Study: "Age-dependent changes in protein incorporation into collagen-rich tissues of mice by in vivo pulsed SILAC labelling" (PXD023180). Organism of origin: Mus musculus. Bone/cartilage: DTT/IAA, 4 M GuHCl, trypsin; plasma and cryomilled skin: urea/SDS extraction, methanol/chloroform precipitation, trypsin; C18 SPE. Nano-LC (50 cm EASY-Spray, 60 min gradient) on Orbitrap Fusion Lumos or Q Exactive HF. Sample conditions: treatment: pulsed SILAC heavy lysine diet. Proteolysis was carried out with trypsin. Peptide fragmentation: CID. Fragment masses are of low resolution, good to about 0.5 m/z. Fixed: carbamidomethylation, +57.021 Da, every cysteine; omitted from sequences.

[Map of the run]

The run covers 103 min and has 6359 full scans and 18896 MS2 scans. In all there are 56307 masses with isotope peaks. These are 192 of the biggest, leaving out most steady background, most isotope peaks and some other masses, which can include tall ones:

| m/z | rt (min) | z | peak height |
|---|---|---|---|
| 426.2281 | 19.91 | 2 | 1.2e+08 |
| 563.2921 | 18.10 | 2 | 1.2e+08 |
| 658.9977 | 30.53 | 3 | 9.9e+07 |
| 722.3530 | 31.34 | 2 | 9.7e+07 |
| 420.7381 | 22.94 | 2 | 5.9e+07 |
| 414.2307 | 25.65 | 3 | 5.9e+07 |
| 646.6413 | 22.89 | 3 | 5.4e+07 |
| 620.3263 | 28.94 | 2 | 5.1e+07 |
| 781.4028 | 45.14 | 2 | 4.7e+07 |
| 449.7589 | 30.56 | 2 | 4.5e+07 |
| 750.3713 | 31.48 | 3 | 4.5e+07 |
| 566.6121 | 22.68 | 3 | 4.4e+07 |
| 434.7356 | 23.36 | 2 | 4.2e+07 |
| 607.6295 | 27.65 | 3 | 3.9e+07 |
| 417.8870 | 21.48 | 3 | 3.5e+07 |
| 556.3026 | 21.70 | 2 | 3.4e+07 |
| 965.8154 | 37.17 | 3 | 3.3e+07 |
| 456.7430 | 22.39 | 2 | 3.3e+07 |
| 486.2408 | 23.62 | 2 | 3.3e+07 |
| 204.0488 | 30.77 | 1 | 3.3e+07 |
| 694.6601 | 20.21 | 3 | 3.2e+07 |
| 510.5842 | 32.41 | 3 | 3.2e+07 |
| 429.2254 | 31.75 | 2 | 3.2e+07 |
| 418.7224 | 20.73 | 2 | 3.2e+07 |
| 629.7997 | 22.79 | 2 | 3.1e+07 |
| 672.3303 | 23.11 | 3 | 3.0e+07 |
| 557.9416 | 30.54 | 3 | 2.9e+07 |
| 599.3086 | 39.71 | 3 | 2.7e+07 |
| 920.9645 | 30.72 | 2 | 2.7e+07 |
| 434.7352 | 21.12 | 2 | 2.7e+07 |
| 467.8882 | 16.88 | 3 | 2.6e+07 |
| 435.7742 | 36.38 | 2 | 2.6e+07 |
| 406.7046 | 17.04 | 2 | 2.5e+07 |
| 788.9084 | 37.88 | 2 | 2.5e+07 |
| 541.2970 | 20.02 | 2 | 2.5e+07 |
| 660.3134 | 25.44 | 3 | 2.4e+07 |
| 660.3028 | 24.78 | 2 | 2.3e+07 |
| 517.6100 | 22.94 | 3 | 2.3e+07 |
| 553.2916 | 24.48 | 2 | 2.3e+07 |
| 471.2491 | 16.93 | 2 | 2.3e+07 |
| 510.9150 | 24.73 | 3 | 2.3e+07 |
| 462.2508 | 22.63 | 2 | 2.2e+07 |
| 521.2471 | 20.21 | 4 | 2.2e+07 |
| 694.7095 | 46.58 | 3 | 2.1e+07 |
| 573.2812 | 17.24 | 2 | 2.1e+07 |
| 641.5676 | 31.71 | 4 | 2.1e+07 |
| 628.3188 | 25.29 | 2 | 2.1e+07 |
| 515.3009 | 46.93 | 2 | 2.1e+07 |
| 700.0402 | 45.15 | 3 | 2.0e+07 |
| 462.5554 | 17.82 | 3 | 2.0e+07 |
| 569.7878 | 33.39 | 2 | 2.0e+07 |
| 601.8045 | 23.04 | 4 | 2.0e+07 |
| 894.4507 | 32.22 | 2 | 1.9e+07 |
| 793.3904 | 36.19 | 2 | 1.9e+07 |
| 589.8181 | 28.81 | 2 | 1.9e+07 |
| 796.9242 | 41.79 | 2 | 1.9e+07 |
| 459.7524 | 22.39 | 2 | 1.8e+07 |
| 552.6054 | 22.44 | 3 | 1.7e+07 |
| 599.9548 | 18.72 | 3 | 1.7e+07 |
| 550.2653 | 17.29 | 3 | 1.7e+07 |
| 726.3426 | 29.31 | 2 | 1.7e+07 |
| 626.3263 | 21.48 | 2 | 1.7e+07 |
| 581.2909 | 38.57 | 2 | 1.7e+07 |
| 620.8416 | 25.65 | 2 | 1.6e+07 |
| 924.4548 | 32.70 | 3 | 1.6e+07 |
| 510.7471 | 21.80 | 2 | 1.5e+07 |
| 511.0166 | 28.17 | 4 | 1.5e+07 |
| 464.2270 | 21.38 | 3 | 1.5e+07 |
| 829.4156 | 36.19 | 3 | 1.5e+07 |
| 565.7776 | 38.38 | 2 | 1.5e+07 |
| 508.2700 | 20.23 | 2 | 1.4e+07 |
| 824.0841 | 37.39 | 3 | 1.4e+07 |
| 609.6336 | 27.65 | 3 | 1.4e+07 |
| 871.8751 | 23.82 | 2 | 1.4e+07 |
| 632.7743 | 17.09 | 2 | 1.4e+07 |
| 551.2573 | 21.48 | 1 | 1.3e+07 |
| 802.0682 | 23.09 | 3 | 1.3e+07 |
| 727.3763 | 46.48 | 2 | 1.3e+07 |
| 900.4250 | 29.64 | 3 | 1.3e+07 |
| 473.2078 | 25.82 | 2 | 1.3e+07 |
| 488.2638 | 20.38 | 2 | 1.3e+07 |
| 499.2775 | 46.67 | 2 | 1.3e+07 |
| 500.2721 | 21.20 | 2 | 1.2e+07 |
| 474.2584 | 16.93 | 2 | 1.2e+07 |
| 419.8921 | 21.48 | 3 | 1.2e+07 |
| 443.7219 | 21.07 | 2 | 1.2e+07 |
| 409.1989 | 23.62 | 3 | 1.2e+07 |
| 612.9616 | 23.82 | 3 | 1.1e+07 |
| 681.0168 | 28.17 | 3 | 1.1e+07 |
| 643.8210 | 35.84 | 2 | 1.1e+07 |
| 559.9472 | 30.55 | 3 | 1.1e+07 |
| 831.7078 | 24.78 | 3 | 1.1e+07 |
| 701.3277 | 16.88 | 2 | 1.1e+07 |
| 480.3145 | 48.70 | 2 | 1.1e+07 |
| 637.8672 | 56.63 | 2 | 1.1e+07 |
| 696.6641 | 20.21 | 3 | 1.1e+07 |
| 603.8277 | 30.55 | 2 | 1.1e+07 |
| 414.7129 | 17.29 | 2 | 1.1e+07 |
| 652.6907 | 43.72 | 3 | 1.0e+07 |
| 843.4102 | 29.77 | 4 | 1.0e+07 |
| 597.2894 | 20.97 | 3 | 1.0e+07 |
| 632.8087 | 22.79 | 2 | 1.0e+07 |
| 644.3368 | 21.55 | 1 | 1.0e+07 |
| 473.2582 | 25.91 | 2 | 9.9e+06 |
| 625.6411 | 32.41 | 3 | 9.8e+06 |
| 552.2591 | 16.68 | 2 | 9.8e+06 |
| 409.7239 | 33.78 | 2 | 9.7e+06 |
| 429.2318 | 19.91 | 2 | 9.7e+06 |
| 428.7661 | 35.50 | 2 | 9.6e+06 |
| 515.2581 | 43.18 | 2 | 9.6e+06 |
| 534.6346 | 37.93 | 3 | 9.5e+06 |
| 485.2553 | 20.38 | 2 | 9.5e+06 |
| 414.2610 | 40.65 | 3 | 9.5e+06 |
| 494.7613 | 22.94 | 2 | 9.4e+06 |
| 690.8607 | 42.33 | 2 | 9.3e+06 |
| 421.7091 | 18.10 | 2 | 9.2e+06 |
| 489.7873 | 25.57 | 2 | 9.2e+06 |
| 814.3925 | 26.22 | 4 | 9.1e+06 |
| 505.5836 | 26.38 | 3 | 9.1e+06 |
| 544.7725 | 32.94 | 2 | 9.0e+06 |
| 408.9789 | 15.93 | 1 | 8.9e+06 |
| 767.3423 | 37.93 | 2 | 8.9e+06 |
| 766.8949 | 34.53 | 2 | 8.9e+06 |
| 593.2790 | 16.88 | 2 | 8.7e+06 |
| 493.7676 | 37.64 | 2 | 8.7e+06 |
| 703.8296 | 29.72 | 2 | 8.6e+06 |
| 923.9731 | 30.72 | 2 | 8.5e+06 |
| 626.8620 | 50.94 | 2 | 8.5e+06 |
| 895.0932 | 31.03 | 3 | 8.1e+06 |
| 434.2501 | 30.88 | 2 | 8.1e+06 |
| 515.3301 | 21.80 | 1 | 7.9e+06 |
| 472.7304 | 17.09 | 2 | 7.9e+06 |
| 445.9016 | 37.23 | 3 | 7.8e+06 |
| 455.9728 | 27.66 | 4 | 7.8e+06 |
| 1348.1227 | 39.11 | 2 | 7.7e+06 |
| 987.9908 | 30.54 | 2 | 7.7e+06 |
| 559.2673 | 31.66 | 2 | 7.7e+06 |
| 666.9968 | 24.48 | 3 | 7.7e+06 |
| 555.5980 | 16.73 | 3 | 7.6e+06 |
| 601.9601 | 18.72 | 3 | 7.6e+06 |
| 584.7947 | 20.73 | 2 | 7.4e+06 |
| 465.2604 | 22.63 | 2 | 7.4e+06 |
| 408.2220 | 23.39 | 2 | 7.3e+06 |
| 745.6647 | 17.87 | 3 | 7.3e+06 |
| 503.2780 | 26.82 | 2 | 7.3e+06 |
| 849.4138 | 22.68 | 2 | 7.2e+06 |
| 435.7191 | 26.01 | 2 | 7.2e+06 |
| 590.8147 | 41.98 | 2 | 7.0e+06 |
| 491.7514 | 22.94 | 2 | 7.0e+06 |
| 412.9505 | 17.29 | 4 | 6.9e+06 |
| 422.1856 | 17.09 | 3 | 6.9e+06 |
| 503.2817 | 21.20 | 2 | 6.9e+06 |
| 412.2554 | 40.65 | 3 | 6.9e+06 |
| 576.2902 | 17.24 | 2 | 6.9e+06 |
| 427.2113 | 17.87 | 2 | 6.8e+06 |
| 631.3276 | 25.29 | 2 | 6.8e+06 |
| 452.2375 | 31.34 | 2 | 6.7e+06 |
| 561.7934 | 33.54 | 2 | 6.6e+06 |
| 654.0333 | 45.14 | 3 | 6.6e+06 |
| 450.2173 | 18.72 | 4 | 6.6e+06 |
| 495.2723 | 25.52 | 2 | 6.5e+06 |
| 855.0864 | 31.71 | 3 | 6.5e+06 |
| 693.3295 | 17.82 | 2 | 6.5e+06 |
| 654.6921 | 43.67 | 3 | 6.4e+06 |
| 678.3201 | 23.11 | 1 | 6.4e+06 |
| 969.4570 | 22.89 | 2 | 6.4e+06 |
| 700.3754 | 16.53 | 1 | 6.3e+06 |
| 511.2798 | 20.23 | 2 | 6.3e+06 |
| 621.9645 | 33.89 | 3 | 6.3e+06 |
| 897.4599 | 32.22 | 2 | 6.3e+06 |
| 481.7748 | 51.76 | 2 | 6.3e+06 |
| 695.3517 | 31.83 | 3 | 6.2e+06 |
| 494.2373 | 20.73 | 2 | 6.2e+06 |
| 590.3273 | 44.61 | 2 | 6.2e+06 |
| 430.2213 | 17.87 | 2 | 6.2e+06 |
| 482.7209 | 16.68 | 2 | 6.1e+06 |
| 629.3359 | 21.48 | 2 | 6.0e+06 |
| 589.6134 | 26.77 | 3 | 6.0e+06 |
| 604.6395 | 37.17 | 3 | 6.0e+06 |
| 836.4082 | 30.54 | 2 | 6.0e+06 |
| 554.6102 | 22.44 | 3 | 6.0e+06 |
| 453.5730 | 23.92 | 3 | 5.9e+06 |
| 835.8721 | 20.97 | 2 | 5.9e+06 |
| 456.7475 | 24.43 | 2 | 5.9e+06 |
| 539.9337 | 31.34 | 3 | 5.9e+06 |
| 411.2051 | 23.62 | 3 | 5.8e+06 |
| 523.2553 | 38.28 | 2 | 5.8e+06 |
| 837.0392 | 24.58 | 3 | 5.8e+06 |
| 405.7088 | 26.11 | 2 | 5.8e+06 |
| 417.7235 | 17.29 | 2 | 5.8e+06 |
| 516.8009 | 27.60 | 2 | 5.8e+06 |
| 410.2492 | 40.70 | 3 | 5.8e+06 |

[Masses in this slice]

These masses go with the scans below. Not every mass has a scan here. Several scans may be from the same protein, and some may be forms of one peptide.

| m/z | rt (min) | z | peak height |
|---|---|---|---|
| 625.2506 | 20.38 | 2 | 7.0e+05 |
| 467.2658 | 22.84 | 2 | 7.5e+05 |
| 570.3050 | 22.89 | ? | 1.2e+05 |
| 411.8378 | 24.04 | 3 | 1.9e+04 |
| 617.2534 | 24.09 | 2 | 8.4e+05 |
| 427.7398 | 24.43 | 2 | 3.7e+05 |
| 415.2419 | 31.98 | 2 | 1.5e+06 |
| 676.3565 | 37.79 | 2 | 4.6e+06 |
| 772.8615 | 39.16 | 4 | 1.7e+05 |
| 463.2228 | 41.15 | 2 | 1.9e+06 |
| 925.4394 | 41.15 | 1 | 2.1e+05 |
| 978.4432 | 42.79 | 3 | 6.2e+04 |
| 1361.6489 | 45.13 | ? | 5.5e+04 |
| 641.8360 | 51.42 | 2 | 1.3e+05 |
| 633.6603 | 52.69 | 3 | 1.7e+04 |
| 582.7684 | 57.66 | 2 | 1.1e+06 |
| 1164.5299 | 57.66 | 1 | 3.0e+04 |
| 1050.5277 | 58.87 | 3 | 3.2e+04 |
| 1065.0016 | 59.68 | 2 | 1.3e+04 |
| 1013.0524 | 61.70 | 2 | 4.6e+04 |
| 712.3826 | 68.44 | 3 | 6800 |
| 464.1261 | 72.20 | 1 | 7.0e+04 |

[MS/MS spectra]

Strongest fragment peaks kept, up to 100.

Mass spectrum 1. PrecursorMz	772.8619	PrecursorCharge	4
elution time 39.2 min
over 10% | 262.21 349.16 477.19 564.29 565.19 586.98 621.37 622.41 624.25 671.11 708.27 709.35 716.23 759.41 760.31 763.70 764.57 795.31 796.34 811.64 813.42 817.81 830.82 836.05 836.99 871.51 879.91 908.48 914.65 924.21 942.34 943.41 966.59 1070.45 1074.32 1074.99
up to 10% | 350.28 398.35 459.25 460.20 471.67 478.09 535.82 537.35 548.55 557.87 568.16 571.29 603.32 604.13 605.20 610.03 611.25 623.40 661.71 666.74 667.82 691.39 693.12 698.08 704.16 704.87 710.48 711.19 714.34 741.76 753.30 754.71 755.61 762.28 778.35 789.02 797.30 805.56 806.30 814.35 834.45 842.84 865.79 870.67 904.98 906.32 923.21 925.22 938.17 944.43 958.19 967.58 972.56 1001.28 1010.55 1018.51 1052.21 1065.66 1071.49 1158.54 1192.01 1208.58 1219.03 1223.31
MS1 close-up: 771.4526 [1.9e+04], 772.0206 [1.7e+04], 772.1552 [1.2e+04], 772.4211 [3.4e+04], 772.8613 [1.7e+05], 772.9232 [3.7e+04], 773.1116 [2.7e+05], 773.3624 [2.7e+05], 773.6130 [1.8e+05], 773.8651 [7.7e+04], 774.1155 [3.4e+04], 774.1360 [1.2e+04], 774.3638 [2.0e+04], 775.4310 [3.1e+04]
Top hit: RLLEGEDAHLSSSQFSSSSQFSSGSQSSR
Assignment confidence: high
Other candidates: -
Protein: Keratin, type I cytoskeletal 14 (Krt14, Q61781) (or a close relative)
Annotated peaks:
mz,ion
262.21,y2
349.16,y3
350.28,y3 isotope
459.25,y4-H2O
477.19,y4
478.09,y4 isotope
564.29,y5
565.19,y5 isotope
611.25,b11 2+
621.37,y6
622.41,y6 isotope
708.27,y7
709.35,y7 isotope
759.41,y22 3+
778.35,y8-NH3
795.31,y8
796.34,y8 isotope
813.42,b7
814.35,b7 isotope
836.05,b15 2+
879.91,b16 2+
942.34,y9
966.59,b18 2+
1070.45,y10
1071.49,y10 isotope
1074.32,b20 2+

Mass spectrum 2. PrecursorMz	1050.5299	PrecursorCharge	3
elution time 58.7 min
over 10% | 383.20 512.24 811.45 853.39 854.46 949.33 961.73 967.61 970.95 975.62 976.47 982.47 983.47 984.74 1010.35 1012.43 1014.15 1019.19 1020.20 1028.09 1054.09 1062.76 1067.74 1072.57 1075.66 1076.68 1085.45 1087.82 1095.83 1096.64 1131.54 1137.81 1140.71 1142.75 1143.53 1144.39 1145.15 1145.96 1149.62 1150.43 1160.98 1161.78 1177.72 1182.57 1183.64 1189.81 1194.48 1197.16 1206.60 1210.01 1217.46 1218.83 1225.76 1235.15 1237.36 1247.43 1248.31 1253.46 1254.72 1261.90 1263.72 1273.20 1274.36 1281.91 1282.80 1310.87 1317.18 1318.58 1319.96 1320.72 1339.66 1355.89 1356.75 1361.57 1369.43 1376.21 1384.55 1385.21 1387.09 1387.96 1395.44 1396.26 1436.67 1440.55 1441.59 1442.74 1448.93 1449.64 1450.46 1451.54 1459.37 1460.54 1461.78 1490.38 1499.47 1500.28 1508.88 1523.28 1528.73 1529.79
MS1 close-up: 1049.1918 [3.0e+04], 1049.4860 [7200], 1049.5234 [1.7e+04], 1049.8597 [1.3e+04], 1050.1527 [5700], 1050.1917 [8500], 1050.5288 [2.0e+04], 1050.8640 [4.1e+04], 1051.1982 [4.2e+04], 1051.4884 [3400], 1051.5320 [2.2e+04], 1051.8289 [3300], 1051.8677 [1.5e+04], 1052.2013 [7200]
Top hit: TMQNLEIELQSQLSM[Oxidation]K[Label:13C(6)]ASLENNLEETK[Label:13C(6)]
Assignment confidence: high
Other candidates: -
Protein: Keratin, type I cytoskeletal 14 (Krt14, Q61781) (or a close relative)
Annotated peaks:
mz,ion
383.20,y3
512.24,y4
811.45,y14 2+
853.39,y7
854.46,y7 isotope
949.33,b16 2+
975.62,y17 2+
982.47,y8
983.47,y8 isotope
984.74,b17 2+
1028.09,b18 2+
1072.57,b9
1095.83,y19 2+ or y9
1160.98,y20 2+
1182.57,y10
1183.64,y10 isotope
1206.60,b21 2+
1217.46,y21 2+
1253.46,y11
1281.91,y22 2+
1310.87,b23-H2O 2+
1319.96,b23 2+
1384.55,b24 2+
1395.44,y24 2+
1448.93,b25 2+
1459.37,y25 2+
1490.38,b26-H2O 2+
1499.47,b26 2+
1528.73,b13
1529.79,b13 isotope

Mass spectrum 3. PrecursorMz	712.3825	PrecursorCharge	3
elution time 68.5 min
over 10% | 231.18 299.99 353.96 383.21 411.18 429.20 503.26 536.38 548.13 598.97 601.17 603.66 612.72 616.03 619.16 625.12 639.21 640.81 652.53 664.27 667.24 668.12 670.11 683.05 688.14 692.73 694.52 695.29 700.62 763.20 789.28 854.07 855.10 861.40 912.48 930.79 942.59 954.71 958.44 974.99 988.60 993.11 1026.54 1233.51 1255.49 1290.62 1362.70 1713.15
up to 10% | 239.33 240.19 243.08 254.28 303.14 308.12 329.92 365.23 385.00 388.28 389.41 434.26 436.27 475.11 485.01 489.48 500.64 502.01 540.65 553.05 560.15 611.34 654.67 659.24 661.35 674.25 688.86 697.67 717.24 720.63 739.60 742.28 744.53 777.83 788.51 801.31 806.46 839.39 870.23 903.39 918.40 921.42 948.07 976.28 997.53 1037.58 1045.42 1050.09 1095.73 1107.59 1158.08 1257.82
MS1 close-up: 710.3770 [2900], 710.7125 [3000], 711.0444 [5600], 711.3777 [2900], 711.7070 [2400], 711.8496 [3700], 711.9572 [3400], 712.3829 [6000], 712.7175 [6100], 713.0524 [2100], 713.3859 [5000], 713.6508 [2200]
Top hit: ADLEMQIESLK[Label:13C(6)]EELAYLK[Label:13C(6)]
Assignment confidence: high
Other candidates: -
Protein: Keratin, type I cytoskeletal 14 (Krt14, Q61781) (or a close relative)
Annotated peaks:
mz,ion
299.99,b3
411.18,b4-H2O or y3-H2O
429.20,y3 or b4
436.27,y7 2+
503.26,y8 2+
560.15,b5 or y9 2+
603.66,y10 2+
697.67,b12 2+
742.28,y6
788.51,y13 2+
801.31,b7
854.07,y14 2+ or b15 2+
912.48,b8-H2O
918.40,y15 2+
974.99,y16 2+
988.60,y8-NH3

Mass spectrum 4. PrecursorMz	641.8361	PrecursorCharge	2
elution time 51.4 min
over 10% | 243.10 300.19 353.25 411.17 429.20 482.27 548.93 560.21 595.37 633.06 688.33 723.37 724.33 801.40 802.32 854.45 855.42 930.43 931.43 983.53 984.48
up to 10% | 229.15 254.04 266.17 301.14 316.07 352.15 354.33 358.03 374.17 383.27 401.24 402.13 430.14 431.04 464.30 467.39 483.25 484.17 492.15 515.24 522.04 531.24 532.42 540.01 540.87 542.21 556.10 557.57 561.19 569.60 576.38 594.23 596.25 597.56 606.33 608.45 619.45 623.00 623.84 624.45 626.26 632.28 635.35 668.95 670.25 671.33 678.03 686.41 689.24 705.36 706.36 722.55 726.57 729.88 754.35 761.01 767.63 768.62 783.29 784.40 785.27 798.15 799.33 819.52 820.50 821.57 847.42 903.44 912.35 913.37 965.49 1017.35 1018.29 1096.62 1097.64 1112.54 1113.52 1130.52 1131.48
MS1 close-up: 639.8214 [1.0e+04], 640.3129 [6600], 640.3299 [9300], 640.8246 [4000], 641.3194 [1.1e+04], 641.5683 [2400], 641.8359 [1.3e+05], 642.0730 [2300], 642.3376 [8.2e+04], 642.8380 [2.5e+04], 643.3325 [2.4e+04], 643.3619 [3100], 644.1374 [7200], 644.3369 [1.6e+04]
Relative to scan 3, this peptide measures about 852.47 Da lighter. Shared peaks include that scan's b3 and b7. Moved by the same mass, divided by the ion's charge: that scan's y16 2+ to 548.93 (y9 2+ here).
Top hit: ADLEMQIESLK[Label:13C(6)]
Assignment confidence: high
Other candidates: -
Protein: Keratin, type I cytoskeletal 14 (Krt14, Q61781) (or a close relative)
Annotated peaks:
mz,ion
266.17,y2
300.19,b3
353.25,y3
354.33,y3 isotope
401.24,a4
411.17,b4-H2O
429.20,b4
430.14,b4 isotope
464.30,y4-H2O
482.27,y4
483.25,y4 isotope
542.21,b5-H2O
548.93,y9 2+
560.21,b5
561.19,b5 isotope
595.37,y5
596.25,y5 isotope
633.06,parent-H2O 2+
670.25,b6-H2O
688.33,b6
689.24,b6 isotope
723.37,y6
724.33,y6 isotope
783.29,b7-H2O
801.40,b7
802.32,b7 isotope
854.45,y7
855.42,y7 isotope
912.35,b8-H2O
930.43,b8
931.43,b8 isotope
965.49,y8-H2O
983.53,y8
984.48,y8 isotope
1096.62,y9
1097.64,y9 isotope
1112.54,b10-H2O
1130.52,b10
1131.48,b10 isotope

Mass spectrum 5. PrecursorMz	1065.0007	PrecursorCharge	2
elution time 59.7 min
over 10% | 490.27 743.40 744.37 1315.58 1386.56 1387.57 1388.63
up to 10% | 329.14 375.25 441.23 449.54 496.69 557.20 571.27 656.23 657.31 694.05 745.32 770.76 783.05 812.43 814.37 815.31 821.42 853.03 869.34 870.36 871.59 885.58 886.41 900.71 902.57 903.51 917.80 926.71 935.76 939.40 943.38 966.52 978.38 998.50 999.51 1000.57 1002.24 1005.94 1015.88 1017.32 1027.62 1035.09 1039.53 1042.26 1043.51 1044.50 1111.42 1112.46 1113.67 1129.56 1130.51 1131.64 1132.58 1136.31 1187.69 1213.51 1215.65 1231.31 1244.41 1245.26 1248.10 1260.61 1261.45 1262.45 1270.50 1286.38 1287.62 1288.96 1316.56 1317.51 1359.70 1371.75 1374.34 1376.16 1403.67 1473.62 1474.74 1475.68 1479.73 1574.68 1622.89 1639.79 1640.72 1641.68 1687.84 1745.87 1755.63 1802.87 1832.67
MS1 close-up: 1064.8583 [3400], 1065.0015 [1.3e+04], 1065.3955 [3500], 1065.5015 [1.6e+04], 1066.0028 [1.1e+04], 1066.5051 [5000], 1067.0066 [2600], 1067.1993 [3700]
Top hit: [Carbamyl]-GQVGGDVNVEMDAAPGVDLSR
Assignment confidence: fairly high
Other candidates: -
Protein: Keratin, type I cytoskeletal 14 (Krt14, Q61781) (or a close relative)
Annotated peaks:
mz,ion
490.27,y4
656.23,b7
657.31,b7 isotope
743.40,y7
744.37,y7 isotope
814.37,y8
869.34,b9
998.50,b10
1129.56,b11
1130.51,b11 isotope
1131.64,y11
1132.58,y11 isotope
1244.41,b12
1245.26,b12 isotope
1260.61,y12
1315.58,b13
1316.56,b13 isotope
1359.70,y13
1386.56,b14
1387.57,b14 isotope
1473.62,y14
1474.74,y14 isotope
1622.89,b17-NH3
1639.79,b17
1640.72,b17 isotope

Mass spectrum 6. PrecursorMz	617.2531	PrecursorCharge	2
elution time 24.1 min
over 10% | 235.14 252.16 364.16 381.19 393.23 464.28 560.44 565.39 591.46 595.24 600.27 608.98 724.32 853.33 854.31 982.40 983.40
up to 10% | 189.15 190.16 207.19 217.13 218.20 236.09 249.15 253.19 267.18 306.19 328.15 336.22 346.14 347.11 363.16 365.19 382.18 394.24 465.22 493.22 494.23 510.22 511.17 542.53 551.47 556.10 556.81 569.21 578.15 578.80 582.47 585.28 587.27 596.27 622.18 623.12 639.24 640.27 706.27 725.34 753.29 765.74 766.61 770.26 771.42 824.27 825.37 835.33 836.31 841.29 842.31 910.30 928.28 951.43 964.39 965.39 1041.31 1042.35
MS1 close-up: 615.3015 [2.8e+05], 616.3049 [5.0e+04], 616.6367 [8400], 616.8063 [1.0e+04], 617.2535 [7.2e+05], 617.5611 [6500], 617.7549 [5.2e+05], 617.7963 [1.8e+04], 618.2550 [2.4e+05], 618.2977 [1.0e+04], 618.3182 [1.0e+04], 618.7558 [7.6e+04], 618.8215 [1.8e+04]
Top hit: NHEEEMASMR
Assignment confidence: high
Other candidates: -
Protein: Keratin, type I cytoskeletal 14 (Krt14, Q61781) (or a close relative)
Annotated peaks:
mz,ion
235.14,b2-NH3
252.16,b2
306.19,y2
363.16,b3-H2O
364.16,b3-NH3
365.19,b3-NH3 isotope
381.19,b3
382.18,b3 isotope
393.23,y3
394.24,y3 isotope
464.28,y4
465.22,y4 isotope
493.22,b4-NH3
494.23,b4-NH3 isotope
510.22,b4
511.17,b4 isotope
560.44,y9 2+
578.15,y5-NH3
595.24,y5
596.27,y5 isotope
622.18,b5-NH3
623.12,b5-NH3 isotope
639.24,b5
640.27,b5 isotope
724.32,y6
725.34,y6 isotope
753.29,b6-NH3
770.26,b6
824.27,b7-NH3
825.37,b7-NH3 isotope
835.33,y7-H2O
841.29,b7
842.31,b7 isotope
853.33,y7
854.31,y7 isotope
964.39,y8-H2O
982.40,y8
983.40,y8 isotope

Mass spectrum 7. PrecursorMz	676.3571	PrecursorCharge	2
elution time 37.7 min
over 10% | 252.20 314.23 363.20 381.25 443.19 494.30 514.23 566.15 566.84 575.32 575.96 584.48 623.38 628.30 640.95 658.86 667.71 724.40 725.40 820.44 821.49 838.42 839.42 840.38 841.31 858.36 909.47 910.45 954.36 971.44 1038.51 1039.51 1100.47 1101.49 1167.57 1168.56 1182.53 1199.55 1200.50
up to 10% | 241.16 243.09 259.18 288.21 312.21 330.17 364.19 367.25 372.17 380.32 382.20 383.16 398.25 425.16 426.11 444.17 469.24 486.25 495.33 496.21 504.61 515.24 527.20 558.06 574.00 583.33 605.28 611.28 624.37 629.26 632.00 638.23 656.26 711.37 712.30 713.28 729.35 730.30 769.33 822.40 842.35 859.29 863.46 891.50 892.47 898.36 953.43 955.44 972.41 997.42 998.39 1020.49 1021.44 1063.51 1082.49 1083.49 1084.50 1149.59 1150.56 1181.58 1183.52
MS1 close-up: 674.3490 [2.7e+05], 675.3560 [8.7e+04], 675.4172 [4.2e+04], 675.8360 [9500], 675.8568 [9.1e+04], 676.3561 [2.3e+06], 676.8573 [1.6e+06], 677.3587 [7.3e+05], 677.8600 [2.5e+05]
Top hit: ALEEANTELEVK[Label:13C(6)]
Assignment confidence: high
Other candidates: -
Protein: Keratin, type I cytoskeletal 14 (Krt14, Q61781) (or a close relative)
Annotated peaks:
mz,ion
252.20,y2
314.23,b3
363.20,y3-H2O or y6 2+
381.25,y3
382.20,y3 isotope
425.16,b4-H2O
443.19,b4
444.17,b4 isotope
486.25,a5
494.30,y4
495.33,y4 isotope
514.23,b5
515.24,b5 isotope
575.32,y10-H2O 2+
584.48,y10 2+
605.28,y5-H2O
611.28,b6-NH3
623.38,y5
624.37,y5 isotope
628.30,b6
629.26,b6 isotope
640.95,y11 2+
667.71,parent-H2O 2+
711.37,b7-H2O
712.30,b7-NH3
713.28,b7-NH3 isotope
724.40,y6
725.40,y6 isotope
729.35,b7
730.30,b7 isotope
820.44,y7-H2O
838.42,y7
839.42,y7 isotope
841.31,b8-NH3
842.35,b8-NH3 isotope
858.36,b8
859.29,b8 isotope
891.50,y8-H2O
892.47,y8-NH3
909.47,y8
910.45,y8 isotope
953.43,b9-H2O
954.36,b9-NH3
955.44,b9-NH3 isotope
971.44,b9
972.41,b9 isotope
1020.49,y9-H2O
1038.51,y9
1039.51,y9 isotope
1082.49,b10-H2O
1083.49,b10-NH3
1084.50,b10-NH3 isotope
1100.47,b10
1101.49,b10 isotope
1149.59,y10-H2O
1167.57,y10
1168.56,y10 isotope
1181.58,b11-H2O
1182.53,b11-NH3
1183.52,b11-NH3 isotope
1199.55,b11
1200.50,b11 isotope

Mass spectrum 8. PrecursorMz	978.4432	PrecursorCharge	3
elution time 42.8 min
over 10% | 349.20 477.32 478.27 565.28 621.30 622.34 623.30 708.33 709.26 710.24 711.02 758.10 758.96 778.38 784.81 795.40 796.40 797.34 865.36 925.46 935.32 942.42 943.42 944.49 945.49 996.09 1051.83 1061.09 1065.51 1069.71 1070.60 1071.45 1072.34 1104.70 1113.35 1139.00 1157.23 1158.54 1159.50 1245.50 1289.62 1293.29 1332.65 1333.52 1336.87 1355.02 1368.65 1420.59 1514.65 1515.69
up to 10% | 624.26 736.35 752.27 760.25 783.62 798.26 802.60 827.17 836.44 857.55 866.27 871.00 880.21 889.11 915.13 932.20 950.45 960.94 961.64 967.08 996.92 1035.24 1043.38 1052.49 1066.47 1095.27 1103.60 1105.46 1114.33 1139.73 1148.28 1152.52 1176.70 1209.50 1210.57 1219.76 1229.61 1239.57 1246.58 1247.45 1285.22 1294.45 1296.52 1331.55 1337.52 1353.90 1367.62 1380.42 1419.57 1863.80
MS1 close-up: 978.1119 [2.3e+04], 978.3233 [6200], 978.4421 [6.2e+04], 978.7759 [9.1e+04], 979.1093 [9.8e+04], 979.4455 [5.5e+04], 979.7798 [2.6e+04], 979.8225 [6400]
Top hit: LLEGEDAHLSSSQFSSSSQFSSGSQ[Deamidated]SSR
Assignment confidence: fairly high
Other candidates: -
Protein: Keratin, type I cytoskeletal 14 (Krt14, Q61781) (or a close relative)
Annotated peaks:
mz,ion
349.20,y3
478.27,y4
565.28,y5
622.34,y6
623.30,y6 isotope
709.26,y7
758.10,b14 2+
778.38,y8-H2O
796.40,y8
797.34,y8 isotope
865.36,b8
866.27,b8 isotope
925.46,y9-H2O
932.20,b18 2+
943.42,y9
944.49,y9 isotope
996.09,b19 2+
1035.24,y20 2+
1065.51,b10
1066.47,b10 isotope
1069.71,b20 2+
1071.45,y10
1072.34,y10 isotope
1103.60,y21 2+
1113.35,b21 2+
1139.00,y22 2+
1152.52,b11
1158.54,y11
1159.50,y11 isotope
1219.76,b24-H2O 2+
1239.57,b12
1245.50,y12
1246.58,y12 isotope
1289.62,y25 2+
1293.29,b25 2+
1332.65,y13
1333.52,y13 isotope
1336.87,b26 2+
1367.62,b13
1419.57,y14
1514.65,b14
1515.69,b14 isotope

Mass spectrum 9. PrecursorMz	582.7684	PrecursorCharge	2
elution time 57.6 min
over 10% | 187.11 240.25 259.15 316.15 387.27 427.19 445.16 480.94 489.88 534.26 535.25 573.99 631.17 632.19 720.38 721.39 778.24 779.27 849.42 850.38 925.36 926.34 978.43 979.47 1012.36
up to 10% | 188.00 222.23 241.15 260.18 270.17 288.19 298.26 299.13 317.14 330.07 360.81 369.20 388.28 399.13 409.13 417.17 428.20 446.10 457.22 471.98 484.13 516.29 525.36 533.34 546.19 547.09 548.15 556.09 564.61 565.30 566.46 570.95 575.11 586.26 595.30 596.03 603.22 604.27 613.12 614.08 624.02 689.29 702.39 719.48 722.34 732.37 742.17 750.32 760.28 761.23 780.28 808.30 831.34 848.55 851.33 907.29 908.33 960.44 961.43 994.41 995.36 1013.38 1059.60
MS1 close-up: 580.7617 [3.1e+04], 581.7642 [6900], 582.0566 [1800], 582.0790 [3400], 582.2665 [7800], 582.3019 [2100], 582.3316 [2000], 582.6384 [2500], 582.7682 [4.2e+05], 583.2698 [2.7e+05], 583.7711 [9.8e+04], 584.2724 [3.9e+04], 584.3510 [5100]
Top hit: DAEEWFFSK[Label:13C(6)]
Assignment confidence: high
Other candidates: -
Protein: Keratin, type I cytoskeletal 14 (Krt14, Q61781) (or a close relative)
Annotated peaks:
mz,ion
187.11,b2
222.23,y2-H2O
240.25,y2
316.15,b3
360.81,y5 2+
369.20,y3-H2O
387.27,y3
388.28,y3 isotope
417.17,a4
427.19,b4-H2O
428.20,b4-H2O isotope
445.16,b4
446.10,b4 isotope
480.94,y7-H2O 2+
489.88,y7 2+
525.36,y8 2+
534.26,y4
535.25,y4 isotope
573.99,parent-H2O 2+
603.22,a5
613.12,b5-H2O
631.17,b5
632.19,b5 isotope
720.38,y5
721.39,y5 isotope
760.28,b6-H2O
761.23,b6-H2O isotope
778.24,b6
779.27,b6 isotope
831.34,y6-H2O
849.42,y6
850.38,y6 isotope
907.29,b7-H2O
908.33,b7-H2O isotope
925.36,b7
926.34,b7 isotope
960.44,y7-H2O
978.43,y7
979.47,y7 isotope
994.41,b8-H2O
995.36,b8-H2O isotope
1012.36,b8
1013.38,b8 isotope

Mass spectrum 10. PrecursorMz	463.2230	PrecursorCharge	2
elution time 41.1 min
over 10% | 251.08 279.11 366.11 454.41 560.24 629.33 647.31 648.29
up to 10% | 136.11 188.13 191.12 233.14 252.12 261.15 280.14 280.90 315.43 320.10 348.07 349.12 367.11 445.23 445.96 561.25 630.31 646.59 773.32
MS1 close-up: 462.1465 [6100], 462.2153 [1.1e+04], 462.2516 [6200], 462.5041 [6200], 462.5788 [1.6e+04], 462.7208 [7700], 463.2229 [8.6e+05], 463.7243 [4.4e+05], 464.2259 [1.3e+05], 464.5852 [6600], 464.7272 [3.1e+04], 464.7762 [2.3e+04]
Top hit: DYSPYFK[Label:13C(6)]
Assignment confidence: high
Other candidates: -
Protein: Keratin, type I cytoskeletal 14 (Krt14, Q61781) (or a close relative)
Annotated peaks:
mz,ion
251.08,a2
279.11,b2
348.07,b3-H2O
366.11,b3
367.11,b3 isotope
454.41,parent-H2O 2+
560.24,y4
561.25,y4 isotope
629.33,y5-H2O
647.31,y5
648.29,y5 isotope
773.32,b6

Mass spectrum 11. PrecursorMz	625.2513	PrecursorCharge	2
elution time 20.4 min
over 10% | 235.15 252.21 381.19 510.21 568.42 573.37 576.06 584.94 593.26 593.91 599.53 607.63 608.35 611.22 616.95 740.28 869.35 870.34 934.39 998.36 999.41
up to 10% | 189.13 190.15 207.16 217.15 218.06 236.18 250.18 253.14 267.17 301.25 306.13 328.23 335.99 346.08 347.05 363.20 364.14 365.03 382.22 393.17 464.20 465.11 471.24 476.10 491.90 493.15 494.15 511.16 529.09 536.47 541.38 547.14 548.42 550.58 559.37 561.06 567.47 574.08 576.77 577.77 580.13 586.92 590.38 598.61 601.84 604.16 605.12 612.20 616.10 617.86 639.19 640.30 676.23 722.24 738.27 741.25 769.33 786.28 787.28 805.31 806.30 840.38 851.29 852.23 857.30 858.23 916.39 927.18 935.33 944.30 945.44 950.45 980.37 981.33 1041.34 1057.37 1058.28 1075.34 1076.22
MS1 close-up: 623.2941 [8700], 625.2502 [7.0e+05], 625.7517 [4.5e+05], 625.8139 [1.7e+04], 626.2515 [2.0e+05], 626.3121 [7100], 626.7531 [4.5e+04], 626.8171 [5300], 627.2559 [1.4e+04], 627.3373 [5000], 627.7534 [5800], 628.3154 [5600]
Relative to scan 6, the neutral mass is about 16.00 Da heavier. The peaks in common include that scan's b2, b3, b4, b5, y2, y3 and y4. Shifted by that mass: that scan's b6 to 786.28, b7 to 857.30, y5 to 611.22, y6 to 740.28, y7 to 869.35.
Top hit: NHEEEM[Oxidation]ASMR
Assignment confidence: high
Other candidates: -
Protein: Keratin, type I cytoskeletal 14 (Krt14, Q61781) (or a close relative)
Annotated peaks:
mz,ion
235.15,b2-NH3
252.21,b2
306.13,y2
363.20,b3-H2O
381.19,b3
382.22,b3 isotope
393.17,y3
464.20,y4
465.11,y4 isotope
493.15,b4-NH3
494.15,b4-NH3 isotope
510.21,b4
511.16,b4 isotope
568.42,y9 2+
611.22,y5
612.20,y5 isotope
639.19,b5
640.30,b5 isotope
722.24,y6-H2O
740.28,y6
741.25,y6 isotope
786.28,b6
787.28,b6 isotope
851.29,y7-H2O
852.23,y7-H2O isotope
857.30,b7
858.23,b7 isotope
869.35,y7
870.34,y7 isotope
980.37,y8-H2O
998.36,y8
999.41,y8 isotope
1057.37,b9-H2O
1075.34,b9
1076.22,b9 isotope

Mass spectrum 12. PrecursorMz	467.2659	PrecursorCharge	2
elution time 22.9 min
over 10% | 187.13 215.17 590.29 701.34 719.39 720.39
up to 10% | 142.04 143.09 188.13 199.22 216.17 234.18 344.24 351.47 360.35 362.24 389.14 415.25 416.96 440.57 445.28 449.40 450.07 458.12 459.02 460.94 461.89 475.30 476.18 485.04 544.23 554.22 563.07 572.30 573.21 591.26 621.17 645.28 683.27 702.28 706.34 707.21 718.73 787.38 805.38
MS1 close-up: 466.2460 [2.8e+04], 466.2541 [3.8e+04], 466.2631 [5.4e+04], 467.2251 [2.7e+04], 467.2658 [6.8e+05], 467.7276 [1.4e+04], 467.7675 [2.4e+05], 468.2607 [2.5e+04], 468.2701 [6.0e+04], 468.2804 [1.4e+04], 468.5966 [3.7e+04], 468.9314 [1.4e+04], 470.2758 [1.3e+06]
Top hit: TIEDLKSK
Assignment confidence: high
Other candidates: -
Protein: Keratin, type I cytoskeletal 14 (Krt14, Q61781) (or a close relative)
Annotated peaks:
mz,ion
187.13,a2
215.17,b2
234.18,y2
362.24,y3
416.96,y7 2+
458.12,parent-H2O 2+
475.30,y4
476.18,y4 isotope
590.29,y5
591.26,y5 isotope
701.34,y6-H2O
719.39,y6
720.39,y6 isotope

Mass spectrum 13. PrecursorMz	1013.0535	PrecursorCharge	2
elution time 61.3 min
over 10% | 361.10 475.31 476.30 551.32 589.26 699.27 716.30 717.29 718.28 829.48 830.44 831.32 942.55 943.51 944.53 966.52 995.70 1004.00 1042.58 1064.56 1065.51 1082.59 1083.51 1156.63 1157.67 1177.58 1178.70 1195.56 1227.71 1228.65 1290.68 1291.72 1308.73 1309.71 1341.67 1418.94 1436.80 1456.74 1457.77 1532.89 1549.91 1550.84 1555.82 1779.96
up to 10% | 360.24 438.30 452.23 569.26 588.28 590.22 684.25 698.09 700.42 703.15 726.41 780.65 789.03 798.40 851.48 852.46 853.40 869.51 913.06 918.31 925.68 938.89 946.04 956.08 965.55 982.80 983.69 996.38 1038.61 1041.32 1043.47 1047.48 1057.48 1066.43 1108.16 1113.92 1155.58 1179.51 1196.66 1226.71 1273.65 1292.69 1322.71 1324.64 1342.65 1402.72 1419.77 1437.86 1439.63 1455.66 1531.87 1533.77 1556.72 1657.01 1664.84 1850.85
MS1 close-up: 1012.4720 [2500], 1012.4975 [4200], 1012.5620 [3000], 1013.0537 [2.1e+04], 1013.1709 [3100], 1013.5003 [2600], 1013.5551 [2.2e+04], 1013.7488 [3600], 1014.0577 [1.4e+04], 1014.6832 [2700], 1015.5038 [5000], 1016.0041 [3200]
Top hit: ILAATVDNANVLLQIDN[Deamidated]AR
Assignment confidence: fairly high
Other candidates: -
Protein: Keratin, type I cytoskeletal 14 (Krt14, Q61781) (or a close relative)
Annotated peaks:
mz,ion
361.10,y3
452.23,b5-H2O
476.30,y4
551.32,b6-H2O
569.26,b6
589.26,y5
590.22,y5 isotope
684.25,b7
699.27,y6-H2O
717.29,y6
718.28,y6 isotope
798.40,b8
830.44,y7
831.32,y7 isotope
851.48,b9-H2O
869.51,b9
943.51,y8
944.53,y8 isotope
965.55,b10-H2O
966.52,b10-NH3
1004.00,parent-H2O 2+
1042.58,y9
1043.47,y9 isotope
1064.56,b11-H2O
1065.51,b11-NH3
1066.43,b11-NH3 isotope
1082.59,b11
1083.51,b11 isotope
1156.63,y10
1157.67,y10 isotope
1177.58,b12-H2O
1178.70,b12-H2O isotope
1195.56,b12
1196.66,b12 isotope
1227.71,y11
1228.65,y11 isotope
1290.68,b13-H2O
1308.73,b13
1309.71,b13 isotope
1324.64,y12-NH3
1341.67,y12
1342.65,y12 isotope
1436.80,b14
1437.86,b14 isotope
1439.63,y13-NH3
1456.74,y13
1457.77,y13 isotope
1531.87,b15-H2O
1532.89,b15-NH3
1533.77,b15-NH3 isotope
1549.91,b15
1550.84,b15 isotope
1555.82,y14
1556.72,y14 isotope
1664.84,b16
1779.96,b17
1850.85,b18

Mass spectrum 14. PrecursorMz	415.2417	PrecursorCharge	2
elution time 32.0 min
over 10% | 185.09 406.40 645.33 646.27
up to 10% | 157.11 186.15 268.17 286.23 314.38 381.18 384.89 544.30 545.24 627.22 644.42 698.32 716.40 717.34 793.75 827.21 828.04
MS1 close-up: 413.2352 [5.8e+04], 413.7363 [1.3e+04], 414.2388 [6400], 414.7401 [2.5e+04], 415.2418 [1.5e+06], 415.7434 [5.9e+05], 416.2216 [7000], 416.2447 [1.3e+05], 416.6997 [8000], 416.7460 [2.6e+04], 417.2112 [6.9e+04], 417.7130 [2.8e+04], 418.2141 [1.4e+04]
Top hit: LATYLDK[Label:13C(6)]
Assignment confidence: high
Other candidates: -
Protein: Keratin, type I cytoskeletal 14 (Krt14, Q61781) (or a close relative)
Annotated peaks:
mz,ion
157.11,a2
185.09,b2
286.23,b3
314.38,y5-H2O 2+
381.18,y3
406.40,parent-H2O 2+
645.33,y5
646.27,y5 isotope
716.40,y6
717.34,y6 isotope

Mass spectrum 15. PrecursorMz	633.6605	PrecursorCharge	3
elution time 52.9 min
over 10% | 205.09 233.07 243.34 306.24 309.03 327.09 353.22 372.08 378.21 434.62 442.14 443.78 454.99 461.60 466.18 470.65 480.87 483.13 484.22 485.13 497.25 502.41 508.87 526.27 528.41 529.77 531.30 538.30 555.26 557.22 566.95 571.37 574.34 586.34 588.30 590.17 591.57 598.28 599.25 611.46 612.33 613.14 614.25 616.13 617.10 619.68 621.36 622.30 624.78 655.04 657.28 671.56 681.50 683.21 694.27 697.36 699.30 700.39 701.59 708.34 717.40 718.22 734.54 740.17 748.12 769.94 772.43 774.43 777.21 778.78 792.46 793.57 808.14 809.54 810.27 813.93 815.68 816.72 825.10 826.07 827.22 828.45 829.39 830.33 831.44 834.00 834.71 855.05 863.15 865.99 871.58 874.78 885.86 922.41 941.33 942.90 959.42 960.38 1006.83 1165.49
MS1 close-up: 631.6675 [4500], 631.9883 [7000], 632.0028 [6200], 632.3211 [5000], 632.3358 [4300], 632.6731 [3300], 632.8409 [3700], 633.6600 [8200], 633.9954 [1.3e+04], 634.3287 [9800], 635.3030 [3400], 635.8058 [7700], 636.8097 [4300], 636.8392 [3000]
Top hit: TMQNLEIELQSQLSMK[Label:13C(6)]
Assignment confidence: high
Other candidates: -
Protein: Keratin, type I cytoskeletal 14 (Krt14, Q61781) (or a close relative)
Annotated peaks:
mz,ion
233.07,b2
466.18,y4-H2O
470.65,y8 2+
484.22,y4
485.13,y4 isotope
588.30,b5
612.33,y5
699.30,y6
708.34,b12 2+
769.94,y13 2+
830.33,b7
834.00,y14 2+
941.33,b8-H2O
959.42,b8

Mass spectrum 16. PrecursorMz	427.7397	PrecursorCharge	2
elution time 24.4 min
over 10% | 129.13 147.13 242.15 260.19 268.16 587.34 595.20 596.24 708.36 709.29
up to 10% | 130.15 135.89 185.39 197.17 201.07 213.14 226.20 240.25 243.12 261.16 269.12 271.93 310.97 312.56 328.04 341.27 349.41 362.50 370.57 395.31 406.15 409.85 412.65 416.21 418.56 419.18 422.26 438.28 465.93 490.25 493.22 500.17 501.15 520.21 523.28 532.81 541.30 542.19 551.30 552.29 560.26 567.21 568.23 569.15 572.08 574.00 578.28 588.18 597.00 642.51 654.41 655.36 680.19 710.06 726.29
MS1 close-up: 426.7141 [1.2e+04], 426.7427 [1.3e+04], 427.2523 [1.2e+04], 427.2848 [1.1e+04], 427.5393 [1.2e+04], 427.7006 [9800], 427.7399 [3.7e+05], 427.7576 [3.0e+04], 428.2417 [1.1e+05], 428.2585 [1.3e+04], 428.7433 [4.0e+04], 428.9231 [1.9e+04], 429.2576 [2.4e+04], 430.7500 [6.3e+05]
Top hit: [Gln->pyro-Glu]-QRPTEIK
Assignment confidence: fairly high
Other candidates: -
Protein: Keratin, type I cytoskeletal 14 (Krt14, Q61781) (or a close relative)
Annotated peaks:
mz,ion
129.13,y1-H2O
147.13,y1
240.25,a2
242.15,y2-H2O
260.19,y2
268.16,b2
587.34,y5
588.18,y5 isotope
595.20,b5
596.24,b5 isotope
708.36,b6
709.29,b6 isotope

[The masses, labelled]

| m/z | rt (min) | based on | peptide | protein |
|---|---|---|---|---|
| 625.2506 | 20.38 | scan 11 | NHEEEM[Oxidation]ASMR | Krt14 (or a close relative) |
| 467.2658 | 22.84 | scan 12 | TIEDLKSK | Krt14 (or a close relative) |
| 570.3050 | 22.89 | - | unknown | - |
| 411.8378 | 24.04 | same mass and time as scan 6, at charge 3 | NHEEEMASMR | Krt14 (or a close relative) |
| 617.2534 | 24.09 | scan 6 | NHEEEMASMR | Krt14 (or a close relative) |
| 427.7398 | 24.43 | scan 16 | [Gln->pyro-Glu]-QRPTEIK | Krt14 (or a close relative) |
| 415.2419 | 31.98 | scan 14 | LATYLDK[Label:13C(6)] | Krt14 (or a close relative) |
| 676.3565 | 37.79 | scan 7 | ALEEANTELEVK[Label:13C(6)] | Krt14 (or a close relative) |
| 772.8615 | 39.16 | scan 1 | RLLEGEDAHLSSSQFSSSSQFSSGSQSSR | Krt14 (or a close relative) |
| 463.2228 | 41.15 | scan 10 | DYSPYFK[Label:13C(6)] | Krt14 (or a close relative) |
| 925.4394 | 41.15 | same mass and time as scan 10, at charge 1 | DYSPYFK[Label:13C(6)] | Krt14 (or a close relative) |
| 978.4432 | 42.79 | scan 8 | LLEGEDAHLSSSQFSSSSQFSSGSQ[Deamidated]SSR | Krt14 (or a close relative) |
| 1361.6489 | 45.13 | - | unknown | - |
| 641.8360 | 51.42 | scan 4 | ADLEMQIESLK[Label:13C(6)] | Krt14 (or a close relative) |
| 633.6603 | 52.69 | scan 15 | TMQNLEIELQSQLSMK[Label:13C(6)] | Krt14 (or a close relative) |
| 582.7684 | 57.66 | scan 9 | DAEEWFFSK[Label:13C(6)] | Krt14 (or a close relative) |
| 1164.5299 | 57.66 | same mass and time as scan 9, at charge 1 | DAEEWFFSK[Label:13C(6)] | Krt14 (or a close relative) |
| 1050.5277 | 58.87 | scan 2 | TMQNLEIELQSQLSM[Oxidation]K[Label:13C(6)]ASLENNLEETK[Label:13C(6)] | Krt14 (or a close relative) |
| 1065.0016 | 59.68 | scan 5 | [Carbamyl]-GQVGGDVNVEMDAAPGVDLSR | Krt14 (or a close relative) |
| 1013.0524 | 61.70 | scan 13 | ILAATVDNANVLLQIDN[Deamidated]AR | Krt14 (or a close relative) |
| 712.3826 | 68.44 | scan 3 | ADLEMQIESLK[Label:13C(6)]EELAYLK[Label:13C(6)] | Krt14 (or a close relative) |
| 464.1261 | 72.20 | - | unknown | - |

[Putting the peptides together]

- Scans 1, 2, 3, 4, 5, 6, 7, 8, 9, 10, 11, 12, 13, 14, 15 and 16: 15 peptides of Keratin, type I cytoskeletal 14 (Krt14, Q61781). These scans cover residues 132-138, 141-152, 160-200, 239-256, 258-288, 307-315, 343-369 and 423-451 of its 484 residues. 7 of the peptides could also come from a close relative.